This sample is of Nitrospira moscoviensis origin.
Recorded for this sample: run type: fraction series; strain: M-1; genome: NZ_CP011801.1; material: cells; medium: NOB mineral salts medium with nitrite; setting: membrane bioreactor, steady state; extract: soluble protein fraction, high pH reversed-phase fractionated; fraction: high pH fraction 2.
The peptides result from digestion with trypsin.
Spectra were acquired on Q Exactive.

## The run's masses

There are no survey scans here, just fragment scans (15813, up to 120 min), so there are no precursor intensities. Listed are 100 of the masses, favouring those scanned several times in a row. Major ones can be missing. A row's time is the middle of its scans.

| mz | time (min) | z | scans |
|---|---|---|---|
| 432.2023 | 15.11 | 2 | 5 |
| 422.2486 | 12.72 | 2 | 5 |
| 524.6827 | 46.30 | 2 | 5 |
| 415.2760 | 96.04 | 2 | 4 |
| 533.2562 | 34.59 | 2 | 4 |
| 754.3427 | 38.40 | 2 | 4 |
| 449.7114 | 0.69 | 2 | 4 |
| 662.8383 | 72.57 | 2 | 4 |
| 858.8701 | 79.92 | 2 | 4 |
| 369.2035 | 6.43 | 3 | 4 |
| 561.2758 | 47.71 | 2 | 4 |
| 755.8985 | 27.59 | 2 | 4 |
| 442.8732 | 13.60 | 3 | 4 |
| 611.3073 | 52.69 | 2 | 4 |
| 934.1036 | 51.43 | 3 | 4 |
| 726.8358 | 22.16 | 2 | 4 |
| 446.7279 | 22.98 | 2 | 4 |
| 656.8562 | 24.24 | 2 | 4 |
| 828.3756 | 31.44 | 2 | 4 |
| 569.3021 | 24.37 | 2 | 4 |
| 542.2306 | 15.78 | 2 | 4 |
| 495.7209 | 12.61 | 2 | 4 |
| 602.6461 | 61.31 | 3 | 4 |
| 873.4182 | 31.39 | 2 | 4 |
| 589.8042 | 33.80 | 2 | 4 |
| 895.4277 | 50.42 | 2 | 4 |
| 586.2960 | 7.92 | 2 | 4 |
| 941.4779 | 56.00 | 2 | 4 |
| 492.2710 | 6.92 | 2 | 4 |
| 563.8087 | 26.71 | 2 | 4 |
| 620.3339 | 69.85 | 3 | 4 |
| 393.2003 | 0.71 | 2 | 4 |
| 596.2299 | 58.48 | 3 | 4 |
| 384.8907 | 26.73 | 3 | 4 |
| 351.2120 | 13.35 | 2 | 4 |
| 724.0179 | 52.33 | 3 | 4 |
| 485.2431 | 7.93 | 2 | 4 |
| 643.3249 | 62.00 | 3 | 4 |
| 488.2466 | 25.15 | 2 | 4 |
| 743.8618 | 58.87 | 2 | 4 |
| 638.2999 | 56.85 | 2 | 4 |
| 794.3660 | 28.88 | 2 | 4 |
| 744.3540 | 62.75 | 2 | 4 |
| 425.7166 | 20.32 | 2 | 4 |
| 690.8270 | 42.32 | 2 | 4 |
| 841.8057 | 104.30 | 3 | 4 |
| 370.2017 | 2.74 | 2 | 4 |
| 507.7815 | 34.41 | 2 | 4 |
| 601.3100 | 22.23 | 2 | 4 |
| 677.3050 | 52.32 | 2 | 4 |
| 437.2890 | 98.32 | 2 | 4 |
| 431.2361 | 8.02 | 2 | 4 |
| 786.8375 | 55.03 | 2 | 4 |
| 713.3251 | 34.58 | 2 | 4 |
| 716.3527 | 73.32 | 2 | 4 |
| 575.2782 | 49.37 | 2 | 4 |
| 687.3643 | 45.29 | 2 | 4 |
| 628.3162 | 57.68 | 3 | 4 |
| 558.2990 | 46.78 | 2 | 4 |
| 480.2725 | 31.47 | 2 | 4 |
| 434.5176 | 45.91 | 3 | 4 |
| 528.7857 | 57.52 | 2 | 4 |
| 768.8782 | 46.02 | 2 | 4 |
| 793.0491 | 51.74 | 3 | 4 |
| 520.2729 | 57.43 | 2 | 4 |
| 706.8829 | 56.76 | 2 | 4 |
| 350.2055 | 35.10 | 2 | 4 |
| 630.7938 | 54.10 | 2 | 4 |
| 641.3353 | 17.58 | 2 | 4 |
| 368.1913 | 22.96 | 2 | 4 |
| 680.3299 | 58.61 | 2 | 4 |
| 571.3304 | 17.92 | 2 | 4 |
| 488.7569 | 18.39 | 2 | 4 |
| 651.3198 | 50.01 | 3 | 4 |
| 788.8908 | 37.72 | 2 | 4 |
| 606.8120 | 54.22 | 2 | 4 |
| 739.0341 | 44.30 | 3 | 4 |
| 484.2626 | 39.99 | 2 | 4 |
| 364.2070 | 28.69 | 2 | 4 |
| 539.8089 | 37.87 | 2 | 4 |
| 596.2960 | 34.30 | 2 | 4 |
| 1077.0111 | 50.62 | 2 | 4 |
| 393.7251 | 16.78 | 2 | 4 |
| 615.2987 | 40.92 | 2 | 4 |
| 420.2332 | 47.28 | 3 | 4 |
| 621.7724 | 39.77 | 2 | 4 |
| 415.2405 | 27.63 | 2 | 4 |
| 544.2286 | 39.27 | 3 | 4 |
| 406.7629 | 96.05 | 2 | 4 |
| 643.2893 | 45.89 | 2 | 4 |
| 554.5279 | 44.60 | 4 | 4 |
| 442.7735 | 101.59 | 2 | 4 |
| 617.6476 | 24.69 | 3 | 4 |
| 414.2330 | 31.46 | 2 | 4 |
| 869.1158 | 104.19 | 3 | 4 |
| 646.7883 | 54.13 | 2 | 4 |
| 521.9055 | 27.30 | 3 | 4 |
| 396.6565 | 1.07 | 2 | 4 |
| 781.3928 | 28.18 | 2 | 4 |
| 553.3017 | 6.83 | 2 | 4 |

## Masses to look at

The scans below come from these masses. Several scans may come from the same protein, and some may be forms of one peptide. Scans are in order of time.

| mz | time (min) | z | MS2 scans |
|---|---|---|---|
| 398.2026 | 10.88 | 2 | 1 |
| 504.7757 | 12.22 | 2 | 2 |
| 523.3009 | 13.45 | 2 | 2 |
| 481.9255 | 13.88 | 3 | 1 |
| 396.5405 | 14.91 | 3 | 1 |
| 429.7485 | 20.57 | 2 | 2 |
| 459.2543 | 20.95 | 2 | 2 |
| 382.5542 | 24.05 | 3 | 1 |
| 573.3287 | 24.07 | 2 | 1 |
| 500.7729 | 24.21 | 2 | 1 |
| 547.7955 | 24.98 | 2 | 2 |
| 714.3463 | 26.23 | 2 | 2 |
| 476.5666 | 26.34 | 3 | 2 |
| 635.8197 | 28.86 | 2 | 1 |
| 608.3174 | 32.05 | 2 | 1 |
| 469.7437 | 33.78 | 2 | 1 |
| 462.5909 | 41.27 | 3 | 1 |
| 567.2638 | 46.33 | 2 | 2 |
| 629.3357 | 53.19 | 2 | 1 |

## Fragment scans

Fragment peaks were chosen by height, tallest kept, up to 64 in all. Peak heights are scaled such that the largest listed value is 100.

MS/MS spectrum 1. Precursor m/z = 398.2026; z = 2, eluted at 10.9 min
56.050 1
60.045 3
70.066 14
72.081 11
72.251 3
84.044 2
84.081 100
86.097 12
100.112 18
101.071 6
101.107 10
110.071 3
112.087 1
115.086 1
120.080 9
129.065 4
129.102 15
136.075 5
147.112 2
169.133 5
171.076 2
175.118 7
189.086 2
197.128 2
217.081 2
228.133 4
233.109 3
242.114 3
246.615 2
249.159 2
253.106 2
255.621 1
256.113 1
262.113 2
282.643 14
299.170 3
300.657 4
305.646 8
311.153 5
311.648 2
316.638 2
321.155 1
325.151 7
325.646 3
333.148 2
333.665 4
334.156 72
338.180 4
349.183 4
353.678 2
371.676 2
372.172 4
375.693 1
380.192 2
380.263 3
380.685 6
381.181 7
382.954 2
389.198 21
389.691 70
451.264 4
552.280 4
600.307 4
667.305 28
Proposed sequence: AGSEIYR
How sure: 95%
Ion assignments: {"immonium S": 60.045, "immonium E-H2O": 84.044, "immonium L/I": 86.097, "a2": 101.071, "immonium R-NH3": 112.087, "b2": 129.065, "immonium Y": 136.075, "y1": 175.118, "y2-NH3": 321.155, "y2": 338.180, "y6-H2O++": 353.678, "precursor-H2O++": 389.198, "precursor-NH3++": 389.691, "y3": 451.264}

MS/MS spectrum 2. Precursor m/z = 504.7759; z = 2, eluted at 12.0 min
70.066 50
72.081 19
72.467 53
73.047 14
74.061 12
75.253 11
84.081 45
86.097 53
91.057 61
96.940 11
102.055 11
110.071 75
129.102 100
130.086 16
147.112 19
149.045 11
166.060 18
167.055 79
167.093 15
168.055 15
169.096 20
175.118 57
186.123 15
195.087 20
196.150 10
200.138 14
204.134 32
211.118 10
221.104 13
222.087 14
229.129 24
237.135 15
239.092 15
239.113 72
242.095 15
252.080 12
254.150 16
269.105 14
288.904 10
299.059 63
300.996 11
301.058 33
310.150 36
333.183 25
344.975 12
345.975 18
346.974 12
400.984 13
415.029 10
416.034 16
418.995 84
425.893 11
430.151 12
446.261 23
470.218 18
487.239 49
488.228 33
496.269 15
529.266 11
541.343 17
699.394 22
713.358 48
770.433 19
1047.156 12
Proposed sequence: THAPVGLEGK
How sure: 99%
Ion assignments: {"immonium P": 70.066, "immonium V": 72.081, "a1": 74.061, "immonium K-NH3": 84.081, "immonium L/I": 86.097, "immonium E": 102.055, "immonium H": 110.071, "y1-H2O": 129.102, "y1-NH3": 130.086, "y1": 147.112, "y2-H2O": 186.123, "y2": 204.134, "a2": 211.118, "b2-H2O": 221.104, "b2": 239.113, "int(PVG)": 254.150, "b3": 310.150, "y4": 446.261, "precursor-NH3++": 496.269, "y7": 699.394, "y8": 770.433}

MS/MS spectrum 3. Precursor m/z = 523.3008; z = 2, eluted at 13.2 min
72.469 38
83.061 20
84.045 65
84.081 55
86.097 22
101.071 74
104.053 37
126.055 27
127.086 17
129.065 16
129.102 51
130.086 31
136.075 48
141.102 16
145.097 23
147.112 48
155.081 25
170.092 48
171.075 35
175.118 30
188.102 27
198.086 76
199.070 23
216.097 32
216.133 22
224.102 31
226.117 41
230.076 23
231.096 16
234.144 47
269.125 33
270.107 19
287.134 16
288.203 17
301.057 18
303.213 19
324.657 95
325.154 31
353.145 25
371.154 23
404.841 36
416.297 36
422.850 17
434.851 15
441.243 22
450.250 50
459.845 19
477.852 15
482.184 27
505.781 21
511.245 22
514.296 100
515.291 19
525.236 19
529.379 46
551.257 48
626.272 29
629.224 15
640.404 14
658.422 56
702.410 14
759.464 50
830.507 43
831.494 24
Proposed sequence: QSATEIIRK
How sure: 99%
Ion assignments: {"immonium E-H2O": 84.045, "immonium K-NH3": 84.081, "immonium L/I": 86.097, "a1": 101.071, "y1-H2O": 129.102, "y1-NH3": 130.086, "y1": 147.112, "a2": 188.102, "b2-H2O": 198.086, "b2-NH3": 199.070, "b2": 216.097, "int(TE)": 231.096, "b3-H2O": 269.125, "b3-NH3": 270.107, "b3": 287.134, "y2": 303.213, "b4-NH3": 371.154, "y3": 416.297, "b8-H2O++": 441.243, "b8++": 450.250, "precursor-H2O++": 514.296, "y4": 529.379, "y5": 658.422, "y6": 759.464, "y7": 830.507}

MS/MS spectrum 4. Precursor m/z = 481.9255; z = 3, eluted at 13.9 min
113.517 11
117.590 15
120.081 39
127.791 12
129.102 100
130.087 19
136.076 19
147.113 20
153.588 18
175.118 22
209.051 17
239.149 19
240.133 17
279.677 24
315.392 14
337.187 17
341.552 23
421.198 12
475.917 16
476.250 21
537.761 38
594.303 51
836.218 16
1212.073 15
Proposed sequence: QKLASQDDLNRR
How sure: 90%
Ion assignments: {"y1": 175.118, "b2-H2O": 239.149, "b2-NH3": 240.133, "y4++": 279.677, "y5++": 337.187, "precursor-H2O+++": 475.917, "precursor-NH3+++": 476.250, "y9++": 537.761, "y10++": 594.303}

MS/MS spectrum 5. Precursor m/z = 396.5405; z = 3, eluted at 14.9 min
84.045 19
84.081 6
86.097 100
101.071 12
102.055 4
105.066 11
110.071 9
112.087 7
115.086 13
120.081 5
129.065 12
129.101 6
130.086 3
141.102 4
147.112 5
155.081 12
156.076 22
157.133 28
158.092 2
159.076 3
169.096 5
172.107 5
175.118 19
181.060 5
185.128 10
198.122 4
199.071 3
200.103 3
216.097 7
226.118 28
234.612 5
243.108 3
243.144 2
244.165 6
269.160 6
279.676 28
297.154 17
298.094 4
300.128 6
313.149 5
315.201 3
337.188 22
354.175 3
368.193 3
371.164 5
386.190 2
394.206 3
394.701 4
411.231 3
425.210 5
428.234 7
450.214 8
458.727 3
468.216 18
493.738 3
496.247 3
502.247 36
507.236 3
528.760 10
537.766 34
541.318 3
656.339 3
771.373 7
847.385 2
Compared with scan 4, the neutral mass is about 256.15 Da lighter. Recurring here: that scan's y1, y4++, y5++ and y9++.
Proposed sequence: LASQDDLNRR
How sure: 99%
Ion assignments: {"immonium Q-NH3": 84.045, "immonium L/I": 86.097, "immonium Q": 101.071, "immonium R-NH3": 112.087, "a2": 157.133, "y1-NH3": 158.092, "int(AS)": 159.076, "y1": 175.118, "b2": 185.128, "int(SQ)": 216.097, "a3": 244.165, "y4++": 279.676, "y5++": 337.188, "y6-NH3++": 386.190, "y6++": 394.701, "y3-NH3": 428.234, "y7-NH3++": 450.214, "y7++": 458.727, "y8-NH3++": 493.738, "y8++": 502.247, "y9-H2O++": 528.760, "y9++": 537.766, "y4-NH3": 541.318, "y5-NH3": 656.339, "y6-NH3": 771.373}
Probable co-eluting peptide: AGAPGAAPQPAGSH, charge 3, m/z 396.86; its peaks: b2 129.065, y1 156.076, b3 200.103, y2 243.108, b4 297.154, y3 300.128, b5 354.175, y4 371.164, b6 425.210, y5 468.216, b7 496.247

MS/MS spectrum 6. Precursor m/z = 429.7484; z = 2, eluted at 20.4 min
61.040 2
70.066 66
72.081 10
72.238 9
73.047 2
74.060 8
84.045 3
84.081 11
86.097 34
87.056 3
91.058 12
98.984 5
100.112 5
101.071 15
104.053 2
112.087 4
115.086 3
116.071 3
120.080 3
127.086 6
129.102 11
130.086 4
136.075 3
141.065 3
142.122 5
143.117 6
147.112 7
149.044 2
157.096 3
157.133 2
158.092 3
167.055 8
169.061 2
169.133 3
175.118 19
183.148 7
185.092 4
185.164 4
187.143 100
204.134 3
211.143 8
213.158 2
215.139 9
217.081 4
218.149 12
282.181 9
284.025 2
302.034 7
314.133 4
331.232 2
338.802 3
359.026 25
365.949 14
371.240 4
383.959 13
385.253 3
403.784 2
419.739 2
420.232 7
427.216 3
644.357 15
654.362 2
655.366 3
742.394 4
Proposed sequence: TISEPLAK
How sure: 95%
Ion assignments: {"immonium P": 70.066, "a1": 74.060, "immonium E-H2O": 84.045, "immonium K-NH3": 84.081, "immonium L/I": 86.097, "y1-H2O": 129.102, "y1-NH3": 130.086, "y1": 147.112, "int(PL-CO)": 183.148, "a2": 187.143, "int(PL)": 211.143, "b2": 215.139, "int(SE)": 217.081, "y2": 218.149, "int(PLA)": 282.181, "int(SEP)": 314.133, "y3": 331.232, "int(ISEP)": 427.216, "y6": 644.357}

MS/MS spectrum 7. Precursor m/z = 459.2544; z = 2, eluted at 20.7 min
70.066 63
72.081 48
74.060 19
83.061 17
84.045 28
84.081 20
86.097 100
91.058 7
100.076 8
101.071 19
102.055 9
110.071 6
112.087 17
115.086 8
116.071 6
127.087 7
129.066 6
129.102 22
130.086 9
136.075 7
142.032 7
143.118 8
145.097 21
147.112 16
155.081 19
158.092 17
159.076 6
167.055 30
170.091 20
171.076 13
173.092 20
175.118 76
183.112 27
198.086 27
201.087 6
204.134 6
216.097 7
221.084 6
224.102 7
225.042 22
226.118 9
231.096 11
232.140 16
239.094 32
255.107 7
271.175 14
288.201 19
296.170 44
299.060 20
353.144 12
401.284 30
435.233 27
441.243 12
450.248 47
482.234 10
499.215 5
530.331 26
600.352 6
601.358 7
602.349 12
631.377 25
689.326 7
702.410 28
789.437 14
Compared with scan 3, the neutral mass is about 128.09 Da lighter. The peaks in common include scan 3's b2. Shifted by that mass: scan 3's y2 to 175.118 (y1 here), y3 to 288.201 (y2 here), y4 to 401.284 (y3 here), y5 to 530.331 (y4 here), y6 to 631.377 (y5 here).
Proposed sequence: QSATEIIR
How sure: 99%
Ion assignments: {"immonium T": 74.060, "immonium E-H2O": 84.045, "immonium L/I": 86.097, "a1": 101.071, "immonium E": 102.055, "immonium R-NH3": 112.087, "y1-NH3": 158.092, "y1": 175.118, "b2-H2O": 198.086, "b2": 216.097, "y2-NH3": 271.175, "y2": 288.201, "y3": 401.284, "precursor-H2O++": 450.248, "b5-H2O": 499.215, "y4": 530.331, "y5": 631.377, "y6": 702.410, "y7": 789.437}

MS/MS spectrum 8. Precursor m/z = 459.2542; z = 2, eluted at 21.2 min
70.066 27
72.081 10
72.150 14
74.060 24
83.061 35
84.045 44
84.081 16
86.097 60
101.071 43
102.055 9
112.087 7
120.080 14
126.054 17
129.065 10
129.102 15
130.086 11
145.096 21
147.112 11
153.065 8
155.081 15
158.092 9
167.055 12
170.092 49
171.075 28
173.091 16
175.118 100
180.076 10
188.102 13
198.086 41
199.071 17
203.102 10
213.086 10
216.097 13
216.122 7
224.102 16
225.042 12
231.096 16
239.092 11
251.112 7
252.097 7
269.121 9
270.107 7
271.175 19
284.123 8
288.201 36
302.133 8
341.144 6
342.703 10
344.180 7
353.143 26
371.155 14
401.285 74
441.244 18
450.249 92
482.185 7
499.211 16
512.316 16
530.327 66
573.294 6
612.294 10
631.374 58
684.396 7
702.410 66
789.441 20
Same precursor as scan 7 and at about the same time. Shared peaks include scan 7's b2, y1, y2, y3, y4, y5, y6 and y7.
Proposed sequence: QSATEIIR
How sure: 99%
Ion assignments: {"immonium T": 74.060, "immonium E-H2O": 84.045, "immonium L/I": 86.097, "a1": 101.071, "immonium E": 102.055, "immonium R-NH3": 112.087, "int(AT-CO)": 145.096, "int(AT-H2O)": 155.081, "y1-NH3": 158.092, "int(AT)": 173.091, "y1": 175.118, "a2": 188.102, "b2-H2O": 198.086, "b2-NH3": 199.071, "int(TE-CO)": 203.102, "int(TE-H2O)": 213.086, "b2": 216.097, "int(TE)": 231.096, "b3-H2O": 269.121, "b3-NH3": 270.107, "y2-NH3": 271.175, "int(ATE-H2O)": 284.123, "y2": 288.201, "int(ATE)": 302.133, "y6-H2O++": 342.703, "int(TEI)": 344.180, "b4-NH3": 371.155, "y3": 401.285, "precursor-H2O++": 450.249, "b5-H2O": 499.211, "y4-H2O": 512.316, "y4": 530.327, "b6-H2O": 612.294, "y5": 631.374, "y6-H2O": 684.396, "y6": 702.410, "y7": 789.441}

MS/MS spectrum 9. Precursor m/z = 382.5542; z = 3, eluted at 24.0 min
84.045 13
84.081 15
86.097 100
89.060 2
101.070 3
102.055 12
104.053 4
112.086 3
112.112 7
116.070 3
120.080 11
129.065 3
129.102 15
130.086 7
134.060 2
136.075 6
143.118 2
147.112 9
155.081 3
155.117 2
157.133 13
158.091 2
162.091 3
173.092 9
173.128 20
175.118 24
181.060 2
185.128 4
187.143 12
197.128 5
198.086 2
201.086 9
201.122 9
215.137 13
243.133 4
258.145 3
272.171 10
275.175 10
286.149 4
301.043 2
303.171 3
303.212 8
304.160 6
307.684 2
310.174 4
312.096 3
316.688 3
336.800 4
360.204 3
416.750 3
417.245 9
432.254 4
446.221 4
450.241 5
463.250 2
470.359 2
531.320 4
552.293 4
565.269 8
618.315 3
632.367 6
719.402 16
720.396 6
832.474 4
Proposed sequence: LAELSTVEKR
How sure: 99%
Ion assignments: {"immonium E-H2O": 84.045, "immonium K-NH3": 84.081, "immonium L/I": 86.097, "immonium E": 102.055, "immonium R-NH3": 112.086, "a2": 157.133, "y1-NH3": 158.091, "y1": 175.118, "b2": 185.128, "y2": 303.212, "y5-H2O++": 307.684, "y5++": 316.688, "y6++": 360.204, "y7++": 416.750, "y3": 432.254, "y4": 531.320, "y5": 632.367, "y6": 719.402, "y7": 832.474}

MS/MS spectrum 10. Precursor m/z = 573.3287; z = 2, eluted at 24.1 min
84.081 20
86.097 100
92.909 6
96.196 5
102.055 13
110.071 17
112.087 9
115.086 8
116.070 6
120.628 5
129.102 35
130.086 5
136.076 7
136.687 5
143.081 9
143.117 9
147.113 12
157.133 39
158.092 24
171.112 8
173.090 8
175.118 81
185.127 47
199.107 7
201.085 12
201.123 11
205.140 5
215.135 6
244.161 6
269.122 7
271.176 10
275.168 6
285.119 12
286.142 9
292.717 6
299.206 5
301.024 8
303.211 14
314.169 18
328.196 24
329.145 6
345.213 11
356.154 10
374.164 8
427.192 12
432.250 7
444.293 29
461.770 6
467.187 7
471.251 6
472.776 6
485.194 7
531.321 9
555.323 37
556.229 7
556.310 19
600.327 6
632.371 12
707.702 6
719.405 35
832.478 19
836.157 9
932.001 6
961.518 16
The same neutral mass as scan 9, in a different charge state and at about the same time. Recurring here: scan 9's b2, y1, y2, y3, y4, y5, y6 and y7.
Proposed sequence: LAELSTVEKR
How sure: 99%
Ion assignments: {"immonium K-NH3": 84.081, "immonium L/I": 86.097, "immonium E": 102.055, "immonium R-NH3": 112.087, "a2": 157.133, "y1-NH3": 158.092, "int(AE-CO)": 173.090, "y1": 175.118, "b2": 185.127, "int(AE)": 201.085, "int(LS)": 201.123, "y2": 303.211, "b3": 314.169, "y3": 432.250, "y4": 531.321, "y5": 632.371, "y6": 719.405, "y7": 832.478, "y8": 961.518}

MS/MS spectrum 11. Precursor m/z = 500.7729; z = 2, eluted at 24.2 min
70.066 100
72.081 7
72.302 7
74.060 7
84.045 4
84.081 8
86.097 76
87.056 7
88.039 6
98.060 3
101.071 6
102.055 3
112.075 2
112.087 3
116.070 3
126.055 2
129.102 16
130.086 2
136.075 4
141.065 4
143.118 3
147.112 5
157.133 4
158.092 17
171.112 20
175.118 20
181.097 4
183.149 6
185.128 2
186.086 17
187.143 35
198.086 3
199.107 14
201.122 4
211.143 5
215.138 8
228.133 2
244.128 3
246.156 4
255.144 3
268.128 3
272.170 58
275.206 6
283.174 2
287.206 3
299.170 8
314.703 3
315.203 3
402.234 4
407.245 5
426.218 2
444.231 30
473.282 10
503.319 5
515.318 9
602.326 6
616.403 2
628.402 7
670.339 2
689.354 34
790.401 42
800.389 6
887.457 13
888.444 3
Proposed sequence: IPTSENIAR
How sure: 99%
Ion assignments: {"immonium P": 70.066, "immonium T": 74.060, "immonium E-H2O": 84.045, "immonium L/I": 86.097, "immonium N": 87.056, "immonium E": 102.055, "immonium R-NH3": 112.087, "int(IA-CO)": 157.133, "y1-NH3": 158.092, "int(PT-CO)": 171.112, "y1": 175.118, "int(PT-H2O)": 181.097, "a2": 183.149, "int(IA)": 185.128, "int(PT)": 199.107, "b2": 211.143, "int(NI)": 228.133, "y2": 246.156, "int(NIA)": 299.170, "y8++": 444.231, "y4": 473.282, "y5": 602.326, "y6": 689.354, "y7": 790.401, "y8": 887.457}

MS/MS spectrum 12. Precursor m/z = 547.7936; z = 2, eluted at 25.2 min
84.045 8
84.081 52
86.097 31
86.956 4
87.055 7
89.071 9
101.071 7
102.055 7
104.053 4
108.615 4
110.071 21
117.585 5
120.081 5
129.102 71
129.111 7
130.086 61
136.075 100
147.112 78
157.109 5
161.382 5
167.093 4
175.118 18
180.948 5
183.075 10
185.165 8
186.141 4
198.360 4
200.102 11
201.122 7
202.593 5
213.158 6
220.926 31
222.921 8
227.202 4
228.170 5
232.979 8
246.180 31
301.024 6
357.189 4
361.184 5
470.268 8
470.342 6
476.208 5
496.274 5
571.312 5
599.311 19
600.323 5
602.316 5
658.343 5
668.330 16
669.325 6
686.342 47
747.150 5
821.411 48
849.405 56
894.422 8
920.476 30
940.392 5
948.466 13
Proposed sequence: REALESYVK
How sure: 99%
Ion assignments: {"immonium E-H2O": 84.045, "immonium K-NH3": 84.081, "immonium L/I": 86.097, "immonium E": 102.055, "y1-H2O": 129.102, "a1": 129.111, "y1-NH3": 130.086, "immonium Y": 136.075, "y1": 147.112, "y2-H2O": 228.170, "y2": 246.180, "b3": 357.189, "b4": 470.268, "y4": 496.274, "b5": 599.311, "b6-H2O": 668.330, "b6": 686.342, "a7": 821.411, "b7": 849.405, "y8-H2O": 920.476, "b8": 948.466}

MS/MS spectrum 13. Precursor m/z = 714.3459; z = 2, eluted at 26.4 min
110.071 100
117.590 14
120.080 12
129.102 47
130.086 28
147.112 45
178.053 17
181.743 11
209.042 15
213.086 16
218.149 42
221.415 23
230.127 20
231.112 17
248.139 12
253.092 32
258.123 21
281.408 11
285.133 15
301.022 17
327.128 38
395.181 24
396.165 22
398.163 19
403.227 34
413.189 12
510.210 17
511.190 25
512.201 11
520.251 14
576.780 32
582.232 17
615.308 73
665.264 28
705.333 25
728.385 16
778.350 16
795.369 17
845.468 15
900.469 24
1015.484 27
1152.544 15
Proposed sequence: QFHDATLPDNAAK
How sure: 99%
Ion assignments: {"immonium H": 110.071, "immonium F": 120.080, "y1-H2O": 129.102, "y1-NH3": 130.086, "y1": 147.112, "int(PD)": 213.086, "y2": 218.149, "a2": 248.139, "int(HD)": 253.092, "b2-H2O": 258.123, "int(FH)": 285.133, "int(PDN)": 327.128, "b3-H2O": 395.181, "b3-NH3": 396.165, "int(PDNA)": 398.163, "y4": 403.227, "b3": 413.189, "b4-H2O": 510.210, "b4-NH3": 511.190, "y11++": 576.780, "b5-NH3": 582.232, "y6": 615.308, "precursor-H2O++": 705.333, "y7": 728.385, "b7-H2O": 795.369, "y9": 900.469, "y10": 1015.484, "y11": 1152.544}

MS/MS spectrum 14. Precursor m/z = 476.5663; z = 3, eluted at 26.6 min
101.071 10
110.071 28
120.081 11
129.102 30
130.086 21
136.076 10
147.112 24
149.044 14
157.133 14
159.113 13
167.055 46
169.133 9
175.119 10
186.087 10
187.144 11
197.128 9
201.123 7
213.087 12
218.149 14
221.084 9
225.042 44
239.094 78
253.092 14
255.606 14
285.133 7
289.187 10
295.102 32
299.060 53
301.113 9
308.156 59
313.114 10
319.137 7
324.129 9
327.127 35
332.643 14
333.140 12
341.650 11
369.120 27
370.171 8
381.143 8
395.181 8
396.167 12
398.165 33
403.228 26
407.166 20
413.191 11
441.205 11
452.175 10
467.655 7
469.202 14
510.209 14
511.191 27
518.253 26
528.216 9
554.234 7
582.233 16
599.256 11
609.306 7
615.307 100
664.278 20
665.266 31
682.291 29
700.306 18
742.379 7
The same neutral mass as scan 13, in a different charge state and at about the same time. Recurring here: that scan's b3, y1, y2, y4 and y6.
Proposed sequence: QFHDATLPDNAAK
How sure: 99%
Ion assignments: {"a1": 101.071, "immonium H": 110.071, "immonium F": 120.081, "y1-H2O": 129.102, "y1-NH3": 130.086, "y1": 147.112, "int(NA)": 186.087, "y2-NH3": 201.123, "int(PD)": 213.087, "y2": 218.149, "int(HD)": 253.092, "b4-H2O++": 255.606, "int(FH)": 285.133, "y3": 289.187, "int(DNA)": 301.113, "y6++": 308.156, "int(HDA)": 324.129, "int(PDN)": 327.127, "b6-H2O++": 341.650, "b3-H2O": 395.181, "b3-NH3": 396.167, "int(PDNA)": 398.165, "y4": 403.228, "b3": 413.191, "int(PDNAA)": 469.202, "b4-H2O": 510.209, "b4-NH3": 511.191, "y5": 518.253, "b4": 528.216, "b5-NH3": 582.233, "b5": 599.256, "y6": 615.307, "b6-H2O": 682.291, "b6": 700.306}

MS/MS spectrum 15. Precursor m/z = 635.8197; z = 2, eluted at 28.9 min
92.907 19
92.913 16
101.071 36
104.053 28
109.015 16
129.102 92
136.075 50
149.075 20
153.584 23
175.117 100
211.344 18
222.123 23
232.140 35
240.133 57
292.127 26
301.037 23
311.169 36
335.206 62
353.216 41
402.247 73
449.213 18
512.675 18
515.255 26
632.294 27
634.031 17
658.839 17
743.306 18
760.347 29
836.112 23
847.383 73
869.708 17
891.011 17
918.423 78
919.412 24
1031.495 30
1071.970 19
Proposed sequence: (pyro)-QKLASQDDLNR
How sure: 99%
Ion assignments: {"immonium Q": 101.071, "y1": 175.117, "b2-H2O": 222.123, "b2": 240.133, "b6-H2O++": 311.169, "b3-H2O": 335.206, "b3": 353.216, "y3": 402.247, "y5": 632.294, "y6": 760.347, "y7": 847.383, "y8": 918.423, "y9": 1031.495}

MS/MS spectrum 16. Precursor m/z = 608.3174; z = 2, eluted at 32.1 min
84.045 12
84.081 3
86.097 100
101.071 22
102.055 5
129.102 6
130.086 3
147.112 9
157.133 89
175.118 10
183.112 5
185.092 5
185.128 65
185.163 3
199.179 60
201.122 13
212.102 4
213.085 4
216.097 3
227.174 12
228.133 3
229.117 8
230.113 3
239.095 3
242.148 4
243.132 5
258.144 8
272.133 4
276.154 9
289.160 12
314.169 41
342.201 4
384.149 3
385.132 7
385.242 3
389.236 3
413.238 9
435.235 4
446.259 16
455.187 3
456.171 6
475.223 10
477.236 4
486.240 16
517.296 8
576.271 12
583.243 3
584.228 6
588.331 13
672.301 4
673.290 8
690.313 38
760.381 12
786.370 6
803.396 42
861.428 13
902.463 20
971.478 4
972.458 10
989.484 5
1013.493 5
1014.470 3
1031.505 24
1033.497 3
Proposed sequence: AIEVINTGENR
How sure: 99%
Ion assignments: {"immonium E-H2O": 84.045, "immonium L/I": 86.097, "immonium E": 102.055, "a2": 157.133, "y1": 175.118, "b2": 185.128, "int(EV-CO)": 201.122, "int(NT)": 216.097, "int(IN)": 228.133, "int(EV)": 229.117, "int(IE)": 243.132, "y2-NH3": 272.133, "y2": 289.160, "b3": 314.169, "int(IEV)": 342.201, "a4": 385.242, "b4": 413.238, "y4": 475.223, "y5": 576.271, "y6-H2O": 672.301, "y6-NH3": 673.290, "y6": 690.313, "y7-NH3": 786.370, "y7": 803.396, "y8": 902.463, "y9-H2O": 1013.493, "y9-NH3": 1014.470, "y9": 1031.505}

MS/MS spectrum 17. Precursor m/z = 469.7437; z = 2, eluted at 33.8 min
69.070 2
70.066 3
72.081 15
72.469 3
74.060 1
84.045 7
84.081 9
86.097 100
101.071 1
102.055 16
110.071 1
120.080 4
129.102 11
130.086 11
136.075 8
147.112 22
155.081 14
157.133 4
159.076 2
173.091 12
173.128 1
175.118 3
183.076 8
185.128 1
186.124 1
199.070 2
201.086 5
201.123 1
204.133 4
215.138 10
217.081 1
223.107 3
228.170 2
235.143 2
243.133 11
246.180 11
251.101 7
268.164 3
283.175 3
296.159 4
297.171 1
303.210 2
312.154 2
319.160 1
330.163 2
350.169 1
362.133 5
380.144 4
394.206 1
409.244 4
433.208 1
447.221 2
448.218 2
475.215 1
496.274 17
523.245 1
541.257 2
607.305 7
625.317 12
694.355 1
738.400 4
Relative to scan 12, this peptide measures about 156.10 Da lighter. The peaks in common include that scan's y1, y2 and y4. Shifted by that mass: scan 12's b3 to 201.086 (b2 here).
Proposed sequence: EALESYVK
How sure: 99%
Ion assignments: {"immonium V": 72.081, "immonium E-H2O": 84.045, "immonium K-NH3": 84.081, "immonium L/I": 86.097, "a1": 102.055, "y1-H2O": 129.102, "y1-NH3": 130.086, "immonium Y": 136.075, "y1": 147.112, "int(AL-CO)": 157.133, "a2": 173.091, "b2-H2O": 183.076, "int(AL)": 185.128, "int(ES-H2O)": 199.070, "b2": 201.086, "int(LE-CO)": 215.138, "int(ES)": 217.081, "int(SY-CO)": 223.107, "y2-H2O": 228.170, "int(LE)": 243.133, "y2": 246.180, "int(SY)": 251.101, "b3-H2O": 296.159, "int(LES-H2O)": 312.154, "int(LES)": 330.163, "int(SYV)": 350.169, "int(ESY-H2O)": 362.133, "int(ESY)": 380.144, "y3": 409.244, "y4": 496.274, "y5-H2O": 607.305, "y5": 625.317, "y6": 738.400}

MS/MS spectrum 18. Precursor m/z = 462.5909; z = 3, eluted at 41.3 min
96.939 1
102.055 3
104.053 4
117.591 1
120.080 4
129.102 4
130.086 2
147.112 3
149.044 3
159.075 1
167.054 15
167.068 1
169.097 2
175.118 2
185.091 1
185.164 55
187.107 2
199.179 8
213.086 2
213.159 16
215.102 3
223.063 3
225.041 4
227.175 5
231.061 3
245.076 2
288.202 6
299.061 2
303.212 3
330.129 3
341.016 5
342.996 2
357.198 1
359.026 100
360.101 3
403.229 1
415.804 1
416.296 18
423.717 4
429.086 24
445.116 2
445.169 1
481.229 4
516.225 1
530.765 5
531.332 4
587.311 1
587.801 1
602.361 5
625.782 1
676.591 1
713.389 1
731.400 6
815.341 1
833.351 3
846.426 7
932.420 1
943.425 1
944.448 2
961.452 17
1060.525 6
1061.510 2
Proposed sequence: VLIVDDEADIRK
How sure: 99%
Ion assignments: {"immonium E": 102.055, "y1-H2O": 129.102, "y1-NH3": 130.086, "y1": 147.112, "a2": 185.164, "int(VD-CO)": 187.107, "int(LI-CO)": 199.179, "b2": 213.159, "int(VD)": 215.102, "int(LI)": 227.175, "int(DD)": 231.061, "int(DE)": 245.076, "y2": 303.212, "int(VDD)": 330.129, "y6-H2O++": 357.198, "int(DDE)": 360.101, "y3": 416.296, "y7++": 423.717, "y8++": 481.229, "y9++": 530.765, "y10++": 587.311, "y5": 602.361, "y6-H2O": 713.389, "y6": 731.400, "y7": 846.426, "y8": 961.452, "y9": 1060.525}

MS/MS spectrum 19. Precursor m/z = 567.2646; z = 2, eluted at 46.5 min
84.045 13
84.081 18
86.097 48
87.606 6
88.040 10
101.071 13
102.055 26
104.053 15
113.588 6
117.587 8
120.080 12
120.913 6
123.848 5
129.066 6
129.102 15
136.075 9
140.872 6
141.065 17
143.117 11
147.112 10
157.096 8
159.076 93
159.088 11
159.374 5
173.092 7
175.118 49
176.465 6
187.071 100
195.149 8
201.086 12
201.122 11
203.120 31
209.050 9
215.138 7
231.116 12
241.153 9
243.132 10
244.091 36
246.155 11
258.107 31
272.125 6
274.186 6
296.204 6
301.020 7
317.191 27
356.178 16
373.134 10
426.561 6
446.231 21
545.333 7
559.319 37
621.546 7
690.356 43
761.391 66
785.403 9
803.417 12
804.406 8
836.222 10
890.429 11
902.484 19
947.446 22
Proposed sequence: DAGEAMLEAAR
How sure: 99%
Ion assignments: {"immonium E-H2O": 84.045, "immonium L/I": 86.097, "a1": 88.040, "int(AG-CO)": 101.071, "immonium E": 102.055, "immonium M": 104.053, "int(AG)": 129.066, "a2": 159.076, "int(EA-CO)": 173.092, "y1": 175.118, "b2": 187.071, "int(EA)": 201.086, "int(LE-CO)": 215.138, "int(LE)": 243.132, "b3": 244.091, "y2": 246.155, "int(AGE)": 258.107, "y3": 317.191, "b4": 373.134, "y4": 446.231, "y5": 559.319, "y6": 690.356, "y7": 761.391, "y8": 890.429, "y9": 947.446}

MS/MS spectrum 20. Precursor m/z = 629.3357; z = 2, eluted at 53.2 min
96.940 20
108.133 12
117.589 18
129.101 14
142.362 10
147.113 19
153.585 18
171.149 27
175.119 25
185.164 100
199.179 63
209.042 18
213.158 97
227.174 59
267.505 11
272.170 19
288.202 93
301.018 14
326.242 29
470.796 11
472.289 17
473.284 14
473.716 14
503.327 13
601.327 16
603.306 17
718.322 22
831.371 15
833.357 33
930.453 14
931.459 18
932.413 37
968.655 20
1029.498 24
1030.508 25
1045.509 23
Against scan 18, this peptide measures about 128.09 Da lighter. The peaks in common include scan 18's b2. Moved by the same mass: that scan's y2 to 175.119 (y1 here), y3 to 288.202 (y2 here), y6 to 603.306 (y5 here), y8 to 833.357 (y7 here).
Proposed sequence: VLIVDDEADIR
How sure: 99%
Ion assignments: {"y1": 175.119, "a2": 185.164, "int(LI-CO)": 199.179, "b2": 213.158, "int(LI)": 227.174, "y2": 288.202, "b3": 326.242, "y5": 603.306, "y7": 833.357, "y9": 1045.509}

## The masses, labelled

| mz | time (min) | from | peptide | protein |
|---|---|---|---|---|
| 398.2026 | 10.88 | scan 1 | AGSEIYR | thiC |
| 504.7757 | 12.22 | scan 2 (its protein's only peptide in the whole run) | THAPVGLEGK | Putative zinc-finger domain-containing protein (A0A0K2GF19) (rests on one peptide) |
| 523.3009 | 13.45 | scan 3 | QSATEIIRK | HEAT repeat domain-containing protein (A0A0K2GJ17) |
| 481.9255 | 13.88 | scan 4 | QKLASQDDLNRR | Putative Cell division protein ZapB (A0A0K2GHV9) |
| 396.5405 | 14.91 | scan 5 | LASQDDLNRR | Putative Cell division protein ZapB (A0A0K2GHV9) |
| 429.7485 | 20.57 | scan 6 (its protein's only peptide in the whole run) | TISEPLAK | pilC (rests on one peptide) |
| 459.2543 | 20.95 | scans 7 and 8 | QSATEIIR | HEAT repeat domain-containing protein (A0A0K2GJ17) |
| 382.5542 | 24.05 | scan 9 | LAELSTVEKR | rny |
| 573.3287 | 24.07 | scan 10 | LAELSTVEKR | rny |
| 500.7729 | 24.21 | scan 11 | IPTSENIAR | 6-carboxy-5,6,7,8-tetrahydropterin synthase (A0A0K2GIL9) |
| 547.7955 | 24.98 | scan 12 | REALESYVK | rny |
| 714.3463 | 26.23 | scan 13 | QFHDATLPDNAAK | thiC |
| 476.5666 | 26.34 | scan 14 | QFHDATLPDNAAK | thiC |
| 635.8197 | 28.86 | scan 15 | (pyro)-QKLASQDDLNR | Putative Cell division protein ZapB (A0A0K2GHV9) |
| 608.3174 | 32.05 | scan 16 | AIEVINTGENR | Putative Response regulator, CheY-like (A0A0K2GHP0) |
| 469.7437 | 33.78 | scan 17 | EALESYVK | rny |
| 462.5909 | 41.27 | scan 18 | VLIVDDEADIRK | Putative Response regulator, CheY-like (A0A0K2GHP0) |
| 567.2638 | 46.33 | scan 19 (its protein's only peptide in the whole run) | DAGEAMLEAAR | Uncharacterized protein (A0A0K2GH43) (rests on one peptide) |
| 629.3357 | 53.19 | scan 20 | VLIVDDEADIR | Putative Response regulator, CheY-like (A0A0K2GHP0) |

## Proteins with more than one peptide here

- Scans 1, 13 and 14: 2 peptides of Phosphomethylpyrimidine synthase (thiC, A0A0K2G9W3). These scans cover residues 567-579 and 629-635 of its 635 residues.
- Scans 3, 7 and 8: 2 peptides of HEAT repeat domain-containing protein (NITMOv2_4495, A0A0K2GJ17). These scans cover residues 178-186 of its 235 residues.
- Scans 4, 5 and 15: 3 peptides of Putative Cell division protein ZapB (NITMOv2_4173, A0A0K2GHV9). These scans cover residues 39-50 of its 84 residues.
- Scans 9, 10, 12 and 17: 3 peptides of Ribonuclease Y (rny, A0A0K2GHX4). These scans cover residues 94-103 and 448-456 of its 533 residues.
- Scans 16, 18 and 20: 3 peptides of Putative Response regulator, CheY-like (NITMOv2_4091, A0A0K2GHP0). These scans cover residues 19-30 and 52-62 of its 144 residues.